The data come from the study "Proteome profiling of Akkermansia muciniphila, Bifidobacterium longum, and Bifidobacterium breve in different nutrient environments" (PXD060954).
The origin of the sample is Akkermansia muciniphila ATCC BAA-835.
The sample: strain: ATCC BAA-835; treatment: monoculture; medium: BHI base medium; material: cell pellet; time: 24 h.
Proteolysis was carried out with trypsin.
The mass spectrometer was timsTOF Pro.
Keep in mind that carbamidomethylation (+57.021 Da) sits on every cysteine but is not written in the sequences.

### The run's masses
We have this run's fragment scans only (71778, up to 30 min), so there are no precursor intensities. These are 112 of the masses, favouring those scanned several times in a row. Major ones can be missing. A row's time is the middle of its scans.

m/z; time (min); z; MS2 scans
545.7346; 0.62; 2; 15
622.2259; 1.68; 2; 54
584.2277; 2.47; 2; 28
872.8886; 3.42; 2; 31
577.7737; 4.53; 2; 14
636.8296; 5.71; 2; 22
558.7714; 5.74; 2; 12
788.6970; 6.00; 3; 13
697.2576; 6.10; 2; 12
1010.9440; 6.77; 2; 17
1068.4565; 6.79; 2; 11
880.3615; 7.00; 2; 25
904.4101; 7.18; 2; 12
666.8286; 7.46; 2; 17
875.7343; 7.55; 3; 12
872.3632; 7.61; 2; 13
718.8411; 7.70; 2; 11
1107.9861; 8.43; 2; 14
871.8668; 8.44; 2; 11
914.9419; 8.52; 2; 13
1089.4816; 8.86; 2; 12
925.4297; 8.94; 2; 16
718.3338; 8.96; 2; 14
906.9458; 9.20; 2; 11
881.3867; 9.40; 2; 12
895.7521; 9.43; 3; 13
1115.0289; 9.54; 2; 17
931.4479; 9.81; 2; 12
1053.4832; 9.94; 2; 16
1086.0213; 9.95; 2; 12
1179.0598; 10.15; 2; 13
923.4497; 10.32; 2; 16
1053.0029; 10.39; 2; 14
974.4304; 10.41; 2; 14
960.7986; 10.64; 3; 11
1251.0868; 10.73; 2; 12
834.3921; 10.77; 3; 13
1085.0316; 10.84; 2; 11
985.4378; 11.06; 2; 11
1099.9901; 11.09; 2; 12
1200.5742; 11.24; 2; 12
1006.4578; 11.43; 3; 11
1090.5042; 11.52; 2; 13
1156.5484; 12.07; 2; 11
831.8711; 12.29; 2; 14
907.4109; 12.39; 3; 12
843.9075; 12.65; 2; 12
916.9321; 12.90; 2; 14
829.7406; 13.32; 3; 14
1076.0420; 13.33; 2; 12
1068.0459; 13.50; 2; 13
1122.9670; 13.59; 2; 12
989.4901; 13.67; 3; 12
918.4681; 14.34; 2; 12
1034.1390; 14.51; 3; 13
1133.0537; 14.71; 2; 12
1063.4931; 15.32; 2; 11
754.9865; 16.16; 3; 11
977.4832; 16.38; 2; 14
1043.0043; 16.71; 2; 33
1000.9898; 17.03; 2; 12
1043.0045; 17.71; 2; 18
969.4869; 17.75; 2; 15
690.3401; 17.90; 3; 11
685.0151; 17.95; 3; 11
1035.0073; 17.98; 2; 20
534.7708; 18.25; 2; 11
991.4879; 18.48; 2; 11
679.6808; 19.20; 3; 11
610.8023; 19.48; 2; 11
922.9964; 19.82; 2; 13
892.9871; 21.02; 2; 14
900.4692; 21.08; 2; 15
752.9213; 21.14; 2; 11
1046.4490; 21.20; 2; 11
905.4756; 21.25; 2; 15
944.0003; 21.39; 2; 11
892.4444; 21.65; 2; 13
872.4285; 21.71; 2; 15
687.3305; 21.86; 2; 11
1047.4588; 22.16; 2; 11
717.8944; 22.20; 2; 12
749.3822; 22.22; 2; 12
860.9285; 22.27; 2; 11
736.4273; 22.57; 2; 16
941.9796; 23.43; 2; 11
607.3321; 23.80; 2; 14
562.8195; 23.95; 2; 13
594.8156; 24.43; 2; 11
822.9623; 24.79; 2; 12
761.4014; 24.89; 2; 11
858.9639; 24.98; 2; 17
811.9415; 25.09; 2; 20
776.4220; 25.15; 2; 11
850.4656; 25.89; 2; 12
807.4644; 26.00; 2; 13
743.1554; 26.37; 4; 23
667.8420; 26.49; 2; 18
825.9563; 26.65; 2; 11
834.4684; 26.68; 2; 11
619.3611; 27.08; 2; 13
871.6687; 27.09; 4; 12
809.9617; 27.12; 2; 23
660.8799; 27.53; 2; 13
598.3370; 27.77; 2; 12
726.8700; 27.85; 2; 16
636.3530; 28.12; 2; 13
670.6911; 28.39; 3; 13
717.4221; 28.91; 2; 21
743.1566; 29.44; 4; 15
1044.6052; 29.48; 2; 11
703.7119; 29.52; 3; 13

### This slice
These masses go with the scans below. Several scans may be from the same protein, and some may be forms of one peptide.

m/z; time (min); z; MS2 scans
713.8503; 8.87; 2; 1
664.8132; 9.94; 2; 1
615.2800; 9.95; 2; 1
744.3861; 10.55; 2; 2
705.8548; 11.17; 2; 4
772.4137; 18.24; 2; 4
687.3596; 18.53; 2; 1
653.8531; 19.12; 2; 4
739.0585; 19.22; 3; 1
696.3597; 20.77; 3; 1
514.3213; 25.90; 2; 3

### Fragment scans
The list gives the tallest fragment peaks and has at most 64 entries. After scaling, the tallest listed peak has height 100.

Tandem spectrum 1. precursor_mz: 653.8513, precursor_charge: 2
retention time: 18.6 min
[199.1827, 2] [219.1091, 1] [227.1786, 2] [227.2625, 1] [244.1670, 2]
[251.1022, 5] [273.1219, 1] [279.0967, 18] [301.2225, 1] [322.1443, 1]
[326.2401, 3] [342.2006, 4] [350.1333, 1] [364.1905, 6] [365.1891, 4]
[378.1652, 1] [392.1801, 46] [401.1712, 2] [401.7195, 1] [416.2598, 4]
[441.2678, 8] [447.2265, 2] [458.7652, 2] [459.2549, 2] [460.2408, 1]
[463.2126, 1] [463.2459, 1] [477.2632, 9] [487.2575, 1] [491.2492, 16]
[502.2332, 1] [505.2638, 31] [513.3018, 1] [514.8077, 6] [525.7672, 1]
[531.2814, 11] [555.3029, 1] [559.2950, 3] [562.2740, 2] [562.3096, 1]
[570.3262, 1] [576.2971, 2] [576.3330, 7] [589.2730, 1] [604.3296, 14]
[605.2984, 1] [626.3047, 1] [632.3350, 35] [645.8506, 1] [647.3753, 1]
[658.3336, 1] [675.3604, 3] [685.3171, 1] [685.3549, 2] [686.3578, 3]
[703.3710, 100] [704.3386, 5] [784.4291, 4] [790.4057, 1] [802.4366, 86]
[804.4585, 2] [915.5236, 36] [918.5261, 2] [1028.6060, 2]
Annotation:
  416.2598 y4
  531.2814 y5
  632.3350 y6
  703.3710 y7
  802.4366 y8
  401.7195 y8^2+
  915.5236 y9
  1028.6060 y10
  514.8077 y10^2+
  279.0967 b2
  392.1801 b3
  505.2638 b4
  604.3296 b5
  685.3549 y7-H2O
  784.4291 y8-H2O
  487.2575 b4-H2O
  251.1022 a2
  576.3330 a5
  326.2401 internal ILV
  342.2006 internal DIL
  441.2678 internal DILV
Interpretation: YDILVATDVAAR
Confidence in the match: 99%
Source protein: DEAD/DEAH box helicase domain protein (Amuc_2025, B2UP64)

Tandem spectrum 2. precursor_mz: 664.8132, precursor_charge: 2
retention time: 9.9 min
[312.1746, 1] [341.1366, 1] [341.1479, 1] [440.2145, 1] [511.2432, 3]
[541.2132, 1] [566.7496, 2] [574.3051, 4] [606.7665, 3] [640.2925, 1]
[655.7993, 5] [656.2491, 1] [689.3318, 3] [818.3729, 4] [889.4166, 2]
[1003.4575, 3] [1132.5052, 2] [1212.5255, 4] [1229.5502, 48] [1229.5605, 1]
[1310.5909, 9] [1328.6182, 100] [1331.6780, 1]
Annotation:
  312.1746 y2
  574.3051 y4
  689.3318 y5
  818.3729 y6
  889.4166 y7
  1003.4575 y8
  1132.5052 y9
  566.7496 y9^2+
  1229.5502 y10
  440.2145 b4
  511.2432 b5
  640.2925 b6
  1212.5255 y10-NH3
  606.7665 y10-NH3^2+
  655.7993 precursor-H2O^2+
  1328.6182 precursor
  656.2491 internal PENAED
Interpretation: VPENAEDYVHR
Confidence in the match: 99%
Source protein: DEAD/DEAH box helicase domain protein (Amuc_2025, B2UP64)

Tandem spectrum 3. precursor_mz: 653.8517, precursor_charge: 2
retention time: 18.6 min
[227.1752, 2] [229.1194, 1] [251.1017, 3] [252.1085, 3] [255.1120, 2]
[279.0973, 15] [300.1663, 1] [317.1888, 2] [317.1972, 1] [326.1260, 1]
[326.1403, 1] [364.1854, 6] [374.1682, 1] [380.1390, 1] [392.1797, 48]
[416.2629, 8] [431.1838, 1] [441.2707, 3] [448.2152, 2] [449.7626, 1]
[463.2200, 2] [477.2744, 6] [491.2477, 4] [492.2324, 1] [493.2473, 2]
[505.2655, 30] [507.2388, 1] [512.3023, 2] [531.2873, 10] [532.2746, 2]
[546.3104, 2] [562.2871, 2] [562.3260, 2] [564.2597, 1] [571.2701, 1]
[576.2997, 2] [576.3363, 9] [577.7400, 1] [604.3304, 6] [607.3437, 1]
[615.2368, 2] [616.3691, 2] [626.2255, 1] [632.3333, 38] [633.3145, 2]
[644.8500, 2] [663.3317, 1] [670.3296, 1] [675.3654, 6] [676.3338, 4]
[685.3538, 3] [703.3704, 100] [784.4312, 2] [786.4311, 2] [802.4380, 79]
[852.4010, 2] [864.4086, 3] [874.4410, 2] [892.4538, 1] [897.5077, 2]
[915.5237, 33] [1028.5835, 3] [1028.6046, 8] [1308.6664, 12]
Same precursor as scan 1 and at about the same time. Recurring here: scan 1's b5, y4, y5, y6, y7, y8, y9 and y10.
Annotation:
  416.2629 y4
  531.2873 y5
  632.3333 y6
  703.3704 y7
  802.4380 y8
  915.5237 y9
  1028.6046 y10
  279.0973 b2
  392.1797 b3
  505.2655 b4
  604.3304 b5
  675.3654 b6
  300.1663 y3-NH3
  685.3538 y7-H2O
  784.4312 y8-H2O
  897.5077 y9-H2O
  374.1682 b3-H2O
  251.1017 a2
  364.1854 a3
  576.3363 a5
  644.8500 precursor-H2O^2+
  227.1752 internal IL
  229.1194 internal DI
  441.2707 internal DILV
Interpretation: YDILVATDVAAR
Confidence in the match: 99%
Source protein: DEAD/DEAH box helicase domain protein (Amuc_2025, B2UP64)

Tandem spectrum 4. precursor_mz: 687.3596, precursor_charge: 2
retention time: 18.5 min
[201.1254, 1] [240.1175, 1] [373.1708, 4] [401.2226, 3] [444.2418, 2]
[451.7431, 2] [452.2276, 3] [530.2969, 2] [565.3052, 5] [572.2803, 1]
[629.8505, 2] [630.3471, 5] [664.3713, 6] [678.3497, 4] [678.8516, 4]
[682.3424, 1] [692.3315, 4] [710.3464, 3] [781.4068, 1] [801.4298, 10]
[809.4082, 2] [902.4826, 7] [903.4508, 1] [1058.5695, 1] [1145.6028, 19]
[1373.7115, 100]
Annotation:
  452.2276 y3
  565.3052 y4
  664.3713 y5
  801.4298 y6
  401.2226 y6^2+
  902.4826 y7
  451.7431 y7^2+
  1058.5695 y9
  1145.6028 y10
  629.8505 y11^2+
  373.1708 b4
  710.3464 b7
  809.4082 b8
  692.3315 b7-H2O
  201.1254 a2
  678.3497 precursor-H2O^2+
  678.8516 precursor-NH3^2+
  1373.7115 precursor
Interpretation: DISGVTHVINYR
Confidence in the match: 99%
Source protein: DEAD/DEAH box helicase domain protein (Amuc_2025, B2UP64)

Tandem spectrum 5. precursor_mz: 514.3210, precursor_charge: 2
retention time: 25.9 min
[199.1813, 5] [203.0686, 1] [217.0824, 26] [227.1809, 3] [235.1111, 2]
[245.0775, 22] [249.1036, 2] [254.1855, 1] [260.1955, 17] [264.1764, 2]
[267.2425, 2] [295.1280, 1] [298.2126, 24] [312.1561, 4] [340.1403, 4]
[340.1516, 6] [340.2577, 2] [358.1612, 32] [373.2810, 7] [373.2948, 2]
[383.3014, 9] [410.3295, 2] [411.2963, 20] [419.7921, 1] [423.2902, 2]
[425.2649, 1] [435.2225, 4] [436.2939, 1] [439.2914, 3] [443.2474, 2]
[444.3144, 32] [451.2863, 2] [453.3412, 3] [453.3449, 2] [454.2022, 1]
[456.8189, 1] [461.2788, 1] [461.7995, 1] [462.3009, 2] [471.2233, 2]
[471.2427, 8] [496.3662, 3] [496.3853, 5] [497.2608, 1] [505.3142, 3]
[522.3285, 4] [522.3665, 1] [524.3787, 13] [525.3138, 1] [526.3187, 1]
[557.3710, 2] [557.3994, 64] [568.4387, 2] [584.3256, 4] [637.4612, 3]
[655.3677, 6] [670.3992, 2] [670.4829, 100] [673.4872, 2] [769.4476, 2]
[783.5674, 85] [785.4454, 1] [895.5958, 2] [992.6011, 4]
Annotation:
  260.1955 y2
  373.2810 y3
  444.3144 y4
  557.3994 y5
  670.4829 y6
  783.5674 y7
  245.0775 b2
  358.1612 b3
  471.2427 b4
  584.3256 b5
  655.3677 b6
  895.5958 y8-NH3
  340.1516 b3-H2O
  217.0824 a2
  443.2474 a4
  505.3142 precursor-H2O^2+
  298.2126 internal LLA
  340.2577 internal LLL
  411.2963 internal LLLA
Interpretation: DELLLALLK
Confidence in the match: 99%
Source protein: DEAD/DEAH box helicase domain protein (Amuc_2025, B2UP64)

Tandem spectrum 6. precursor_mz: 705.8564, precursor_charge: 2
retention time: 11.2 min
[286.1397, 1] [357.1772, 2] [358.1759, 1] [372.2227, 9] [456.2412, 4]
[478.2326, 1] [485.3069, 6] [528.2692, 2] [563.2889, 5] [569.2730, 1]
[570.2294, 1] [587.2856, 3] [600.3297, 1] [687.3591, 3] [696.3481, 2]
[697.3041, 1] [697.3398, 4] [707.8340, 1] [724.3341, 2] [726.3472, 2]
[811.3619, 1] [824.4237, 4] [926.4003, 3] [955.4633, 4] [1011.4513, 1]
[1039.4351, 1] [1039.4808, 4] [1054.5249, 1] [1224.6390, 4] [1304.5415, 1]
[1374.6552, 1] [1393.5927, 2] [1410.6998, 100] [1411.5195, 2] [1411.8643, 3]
Annotation:
  372.2227 y3
  485.3069 y4
  600.3297 y5
  687.3591 y6
  824.4237 y7
  955.4633 y8
  478.2326 y8^2+
  1054.5249 y9
  563.2889 y10^2+
  1224.6390 y11
  286.1397 b3
  357.1772 b4
  456.2412 b5
  587.2856 b6
  724.3341 b7
  811.3619 b8
  926.4003 b9
  1039.4808 b10
  569.2730 b6-H2O
  696.3481 a7
  697.3398 precursor-NH3^2+
  1410.6998 precursor
Interpretation: GEVAVMHSDIPQK
Confidence in the match: 99%
Source protein: DEAD/DEAH box helicase domain protein (Amuc_2025, B2UP64)

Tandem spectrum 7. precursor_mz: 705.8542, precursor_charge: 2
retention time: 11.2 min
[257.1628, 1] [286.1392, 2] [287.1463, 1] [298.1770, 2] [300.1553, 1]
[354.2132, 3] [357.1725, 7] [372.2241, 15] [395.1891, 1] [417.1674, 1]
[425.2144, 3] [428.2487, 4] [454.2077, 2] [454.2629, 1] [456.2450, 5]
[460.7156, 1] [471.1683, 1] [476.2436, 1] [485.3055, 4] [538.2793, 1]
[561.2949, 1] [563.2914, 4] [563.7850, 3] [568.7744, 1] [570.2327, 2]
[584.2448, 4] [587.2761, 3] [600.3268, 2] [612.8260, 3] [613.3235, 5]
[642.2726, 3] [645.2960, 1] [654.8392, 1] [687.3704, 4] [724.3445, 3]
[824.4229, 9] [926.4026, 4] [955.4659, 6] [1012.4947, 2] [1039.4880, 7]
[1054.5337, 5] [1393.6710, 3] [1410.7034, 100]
The same precursor as scan 6 and at about the same time. Recurring here: that scan's b10, y3, y4, y6, y7, y8, y9 and y10^2+.
Annotation:
  372.2241 y3
  485.3055 y4
  687.3704 y6
  824.4229 y7
  955.4659 y8
  1054.5337 y9
  563.2914 y10^2+
  612.8260 y11^2+
  286.1392 b3
  357.1725 b4
  456.2450 b5
  724.3445 b7
  926.4026 b9
  1039.4880 b10
  568.7744 b11^2+
  257.1628 y2-H2O
  354.2132 y3-H2O
  428.2487 a5
  1410.7034 precursor
  300.1553 internal EVA
  471.1683 internal MHSD
Interpretation: GEVAVMHSDIPQK
Confidence in the match: 99%
Source protein: DEAD/DEAH box helicase domain protein (Amuc_2025, B2UP64)

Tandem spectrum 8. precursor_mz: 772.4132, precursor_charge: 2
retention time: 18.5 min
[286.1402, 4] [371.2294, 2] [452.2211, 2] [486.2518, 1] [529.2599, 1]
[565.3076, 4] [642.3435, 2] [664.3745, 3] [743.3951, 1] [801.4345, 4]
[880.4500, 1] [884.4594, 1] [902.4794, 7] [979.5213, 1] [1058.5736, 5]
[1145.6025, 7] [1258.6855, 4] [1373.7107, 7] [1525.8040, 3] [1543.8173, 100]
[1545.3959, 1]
Against scan 4, the neutral mass is about 170.11 Da heavier. The peaks in common include that scan's y3, y4, y5, y6, y7, y9 and y10. Shifted by that mass: that scan's b7 to 880.4500 (b9 here), b8 to 979.5213 (b10 here).
Annotation:
  452.2211 y3
  565.3076 y4
  664.3745 y5
  801.4345 y6
  902.4794 y7
  1058.5736 y9
  1145.6025 y10
  1258.6855 y11
  1373.7107 y12
  286.1402 b3
  486.2518 b5
  642.3435 b7
  743.3951 b8
  880.4500 b9
  979.5213 b10
  1543.8173 precursor
Interpretation: GIDISGVTHVINYR
Confidence in the match: 99%
Source protein: DEAD/DEAH box helicase domain protein (Amuc_2025, B2UP64)

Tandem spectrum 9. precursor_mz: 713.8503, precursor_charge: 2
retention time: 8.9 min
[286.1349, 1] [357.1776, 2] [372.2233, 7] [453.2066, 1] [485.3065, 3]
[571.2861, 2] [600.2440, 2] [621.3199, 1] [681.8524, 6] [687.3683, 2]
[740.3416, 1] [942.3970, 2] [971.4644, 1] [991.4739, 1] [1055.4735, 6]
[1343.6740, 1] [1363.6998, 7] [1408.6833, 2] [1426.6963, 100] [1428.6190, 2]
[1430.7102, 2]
Compared with scan 6, this peptide measures about 15.99 Da heavier. Recurring here: scan 6's b3, b4, y3, y4 and y6. Shifted by that mass, divided by the ion's charge: scan 6's b9 to 942.3970, b10 to 1055.4735, y8 to 971.4644, y10^2+ to 571.2861.
Annotation:
  372.2233 y3
  485.3065 y4
  687.3683 y6
  971.4644 y8
  571.2861 y10^2+
  286.1349 b3
  357.1776 b4
  740.3416 b7
  942.3970 b9
  1055.4735 b10
  681.8524 precursor-CH4SO^2+
  1426.6963 precursor
Interpretation: GEVAVM[+15.9949]HSDIPQK
Confidence in the match: 99%
Source protein: DEAD/DEAH box helicase domain protein (Amuc_2025, B2UP64)

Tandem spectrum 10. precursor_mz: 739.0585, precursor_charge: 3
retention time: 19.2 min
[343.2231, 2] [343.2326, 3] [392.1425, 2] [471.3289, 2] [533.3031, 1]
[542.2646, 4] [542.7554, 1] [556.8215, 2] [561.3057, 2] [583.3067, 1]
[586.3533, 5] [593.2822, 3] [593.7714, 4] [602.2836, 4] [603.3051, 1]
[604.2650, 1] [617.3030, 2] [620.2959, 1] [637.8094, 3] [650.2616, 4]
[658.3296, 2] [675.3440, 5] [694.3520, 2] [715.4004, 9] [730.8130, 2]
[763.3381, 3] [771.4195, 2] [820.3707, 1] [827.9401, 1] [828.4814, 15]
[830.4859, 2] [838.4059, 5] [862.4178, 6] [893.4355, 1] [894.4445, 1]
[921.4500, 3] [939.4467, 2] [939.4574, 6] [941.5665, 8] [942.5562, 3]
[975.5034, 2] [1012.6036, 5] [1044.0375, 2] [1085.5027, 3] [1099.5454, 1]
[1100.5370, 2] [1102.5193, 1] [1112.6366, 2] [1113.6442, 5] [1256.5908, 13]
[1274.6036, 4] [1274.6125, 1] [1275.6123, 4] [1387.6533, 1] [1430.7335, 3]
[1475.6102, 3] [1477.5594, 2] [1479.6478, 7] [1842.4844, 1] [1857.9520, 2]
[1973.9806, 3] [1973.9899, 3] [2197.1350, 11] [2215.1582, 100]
Annotation:
  343.2326 y3
  471.3289 y4
  586.3533 y5
  715.4004 y6
  828.4814 y7
  941.5665 y8
  1012.6036 y9
  1113.6442 y10
  827.9401 y14^2+
  1973.9899 y17
  1044.0375 y18^2+
  561.3057 b5
  675.3440 b6
  838.4059 b7
  939.4574 b8
  1102.5193 b9
  602.2836 b10^2+
  1274.6036 b11
  637.8094 b11^2+
  694.3520 b12^2+
  658.3296 b6-NH3
  921.4500 b8-H2O
  1085.5027 b9-NH3
  542.7554 b9-H2O^2+
  593.2822 b10-H2O^2+
  593.7714 b10-NH3^2+
  1256.5908 b11-H2O
  2215.1582 precursor
  1275.6123 b11 iso1
Interpretation: KLDGFNYTYTALLEDKPVK
Confidence in the match: 99%
Source protein: DEAD/DEAH box helicase domain protein (Amuc_2025, B2UP64)

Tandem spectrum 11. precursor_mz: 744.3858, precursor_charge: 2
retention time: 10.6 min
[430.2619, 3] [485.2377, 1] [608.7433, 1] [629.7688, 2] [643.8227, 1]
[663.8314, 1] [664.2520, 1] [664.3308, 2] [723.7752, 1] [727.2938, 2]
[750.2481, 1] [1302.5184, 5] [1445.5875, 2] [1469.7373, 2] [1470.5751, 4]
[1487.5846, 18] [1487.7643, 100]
Annotation:
  430.2619 y4
  485.2377 b9-H2O^2+
  1487.7643 precursor
Interpretation: TRDELAAETAPSVK
Confidence in the match: 60%
Source protein: Major facilitator superfamily MFS_1 (Amuc_0911, B2UQK8), if the peptide is right

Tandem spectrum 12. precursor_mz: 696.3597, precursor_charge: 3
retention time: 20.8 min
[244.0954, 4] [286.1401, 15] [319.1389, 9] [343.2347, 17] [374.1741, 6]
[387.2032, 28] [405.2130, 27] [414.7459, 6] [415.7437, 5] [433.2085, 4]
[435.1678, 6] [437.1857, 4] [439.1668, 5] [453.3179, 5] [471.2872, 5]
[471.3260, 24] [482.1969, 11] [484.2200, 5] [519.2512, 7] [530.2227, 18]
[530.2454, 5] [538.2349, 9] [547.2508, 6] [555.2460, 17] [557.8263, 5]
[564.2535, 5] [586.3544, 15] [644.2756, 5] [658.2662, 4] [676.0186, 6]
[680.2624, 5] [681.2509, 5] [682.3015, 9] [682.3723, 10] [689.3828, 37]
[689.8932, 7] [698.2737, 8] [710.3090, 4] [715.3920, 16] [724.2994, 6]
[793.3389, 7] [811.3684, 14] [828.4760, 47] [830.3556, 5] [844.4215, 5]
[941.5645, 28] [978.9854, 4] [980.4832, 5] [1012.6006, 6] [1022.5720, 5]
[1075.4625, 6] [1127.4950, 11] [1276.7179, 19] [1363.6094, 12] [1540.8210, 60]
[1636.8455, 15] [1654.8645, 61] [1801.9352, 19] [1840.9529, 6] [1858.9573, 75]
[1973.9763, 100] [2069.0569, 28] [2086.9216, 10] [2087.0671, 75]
Against scan 10, this peptide measures about 128.10 Da lighter. Recurring here: scan 10's y3, y4, y5, y6, y7, y8, y9 and y17. Shifted by that mass: that scan's b5 to 433.2085 (b4 here), b6 to 547.2508 (b5 here), b7 to 710.3090 (b6 here), b8 to 811.3684 (b7 here).
Annotation:
  343.2347 y3
  471.3260 y4
  586.3544 y5
  715.3920 y6
  828.4760 y7
  414.7459 y7^2+
  941.5645 y8
  471.2872 y8^2+
  1012.6006 y9
  1276.7179 y11
  689.3828 y12^2+
  1540.8210 y13
  1654.8645 y14
  1801.9352 y15
  1858.9573 y16
  1973.9763 y17
  286.1401 b3
  433.2085 b4
  547.2508 b5
  710.3090 b6
  811.3684 b7
  1075.4625 b9
  453.3179 y4-H2O
  1636.8455 y14-H2O
  1840.9529 y16-H2O
  978.9854 y17-NH3^2+
  530.2227 b5-NH3
  793.3389 b7-H2O
  405.2130 a4
  519.2512 a5
  2087.0671 precursor
  319.1389 internal GFN
Interpretation: LDGFNYTYTALLEDKPVK
Confidence in the match: 99%
Source protein: DEAD/DEAH box helicase domain protein (Amuc_2025, B2UP64)

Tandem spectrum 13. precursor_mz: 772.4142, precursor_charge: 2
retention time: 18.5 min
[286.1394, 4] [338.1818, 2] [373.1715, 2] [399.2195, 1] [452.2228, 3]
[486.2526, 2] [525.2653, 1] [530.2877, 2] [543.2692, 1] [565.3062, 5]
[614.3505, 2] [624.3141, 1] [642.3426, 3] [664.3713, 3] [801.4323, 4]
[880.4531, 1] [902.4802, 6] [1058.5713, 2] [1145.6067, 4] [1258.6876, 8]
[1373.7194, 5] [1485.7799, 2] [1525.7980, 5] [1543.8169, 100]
The same precursor as scan 8 and at about the same time. The peaks in common include that scan's y4, y5, y6, y7, y9, y10, y11 and y12.
Annotation:
  338.1818 y2
  452.2228 y3
  565.3062 y4
  664.3713 y5
  801.4323 y6
  902.4802 y7
  1058.5713 y9
  1145.6067 y10
  1258.6876 y11
  1373.7194 y12
  286.1394 b3
  399.2195 b4
  486.2526 b5
  543.2692 b6
  642.3426 b7
  880.4531 b9
  525.2653 b6-H2O
  614.3505 a7
  1543.8169 precursor
  373.1715 internal DISG
Interpretation: GIDISGVTHVINYR
Confidence in the match: 99%
Source protein: DEAD/DEAH box helicase domain protein (Amuc_2025, B2UP64)

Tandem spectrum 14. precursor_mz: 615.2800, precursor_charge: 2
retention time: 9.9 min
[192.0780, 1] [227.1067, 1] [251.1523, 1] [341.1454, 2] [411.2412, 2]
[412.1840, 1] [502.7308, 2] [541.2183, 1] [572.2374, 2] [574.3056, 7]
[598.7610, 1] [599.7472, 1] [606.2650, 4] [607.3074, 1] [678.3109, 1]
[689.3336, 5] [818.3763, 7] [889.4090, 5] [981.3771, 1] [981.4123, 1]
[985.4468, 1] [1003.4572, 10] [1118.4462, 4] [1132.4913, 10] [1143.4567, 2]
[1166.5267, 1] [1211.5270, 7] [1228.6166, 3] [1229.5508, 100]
Against scan 2, the neutral mass is about 99.07 Da lighter. The peaks in common include that scan's y4, y5, y6, y7, y8 and y9. Moved by the same mass: that scan's b4 to 341.1454 (b3 here), b5 to 412.1840 (b4 here), b6 to 541.2183 (b5 here).
Annotation:
  411.2412 y3
  574.3056 y4
  689.3336 y5
  818.3763 y6
  889.4090 y7
  1003.4572 y8
  1132.4913 y9
  227.1067 b2
  341.1454 b3
  412.1840 b4
  541.2183 b5
  985.4468 y8-H2O
  606.2650 precursor-H2O^2+
  1229.5508 precursor
Interpretation: PENAEDYVHR
Confidence in the match: 99%
Source protein: DEAD/DEAH box helicase domain protein (Amuc_2025, B2UP64)

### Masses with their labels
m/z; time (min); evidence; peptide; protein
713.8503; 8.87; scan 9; GEVAVM[+15.9949]HSDIPQK; DEAD/DEAH box helicase domain protein (B2UP64)
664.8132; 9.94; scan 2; VPENAEDYVHR; DEAD/DEAH box helicase domain protein (B2UP64)
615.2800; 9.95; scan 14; PENAEDYVHR; DEAD/DEAH box helicase domain protein (B2UP64)
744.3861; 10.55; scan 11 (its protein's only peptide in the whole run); TRDELAAETAPSVK (uncertain); Major facilitator superfamily MFS_1 (B2UQK8), if the peptide is right (rests on one peptide)
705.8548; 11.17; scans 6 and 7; GEVAVMHSDIPQK; DEAD/DEAH box helicase domain protein (B2UP64)
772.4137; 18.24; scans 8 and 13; GIDISGVTHVINYR; DEAD/DEAH box helicase domain protein (B2UP64)
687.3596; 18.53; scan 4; DISGVTHVINYR; DEAD/DEAH box helicase domain protein (B2UP64)
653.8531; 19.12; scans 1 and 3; YDILVATDVAAR; DEAD/DEAH box helicase domain protein (B2UP64)
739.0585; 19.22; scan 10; KLDGFNYTYTALLEDKPVK; DEAD/DEAH box helicase domain protein (B2UP64)
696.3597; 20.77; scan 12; LDGFNYTYTALLEDKPVK; DEAD/DEAH box helicase domain protein (B2UP64)
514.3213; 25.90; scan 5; DELLLALLK; DEAD/DEAH box helicase domain protein (B2UP64)

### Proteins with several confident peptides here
- Scans 1, 2, 3, 4, 5, 6, 7, 8, 9, 10, 12, 13 and 14: 9 peptides of DEAD/DEAH box helicase domain protein (Amuc_2025, B2UP64). These scans cover residues 226-234, 265-277, 291-327 and 367-385 of its 400 residues.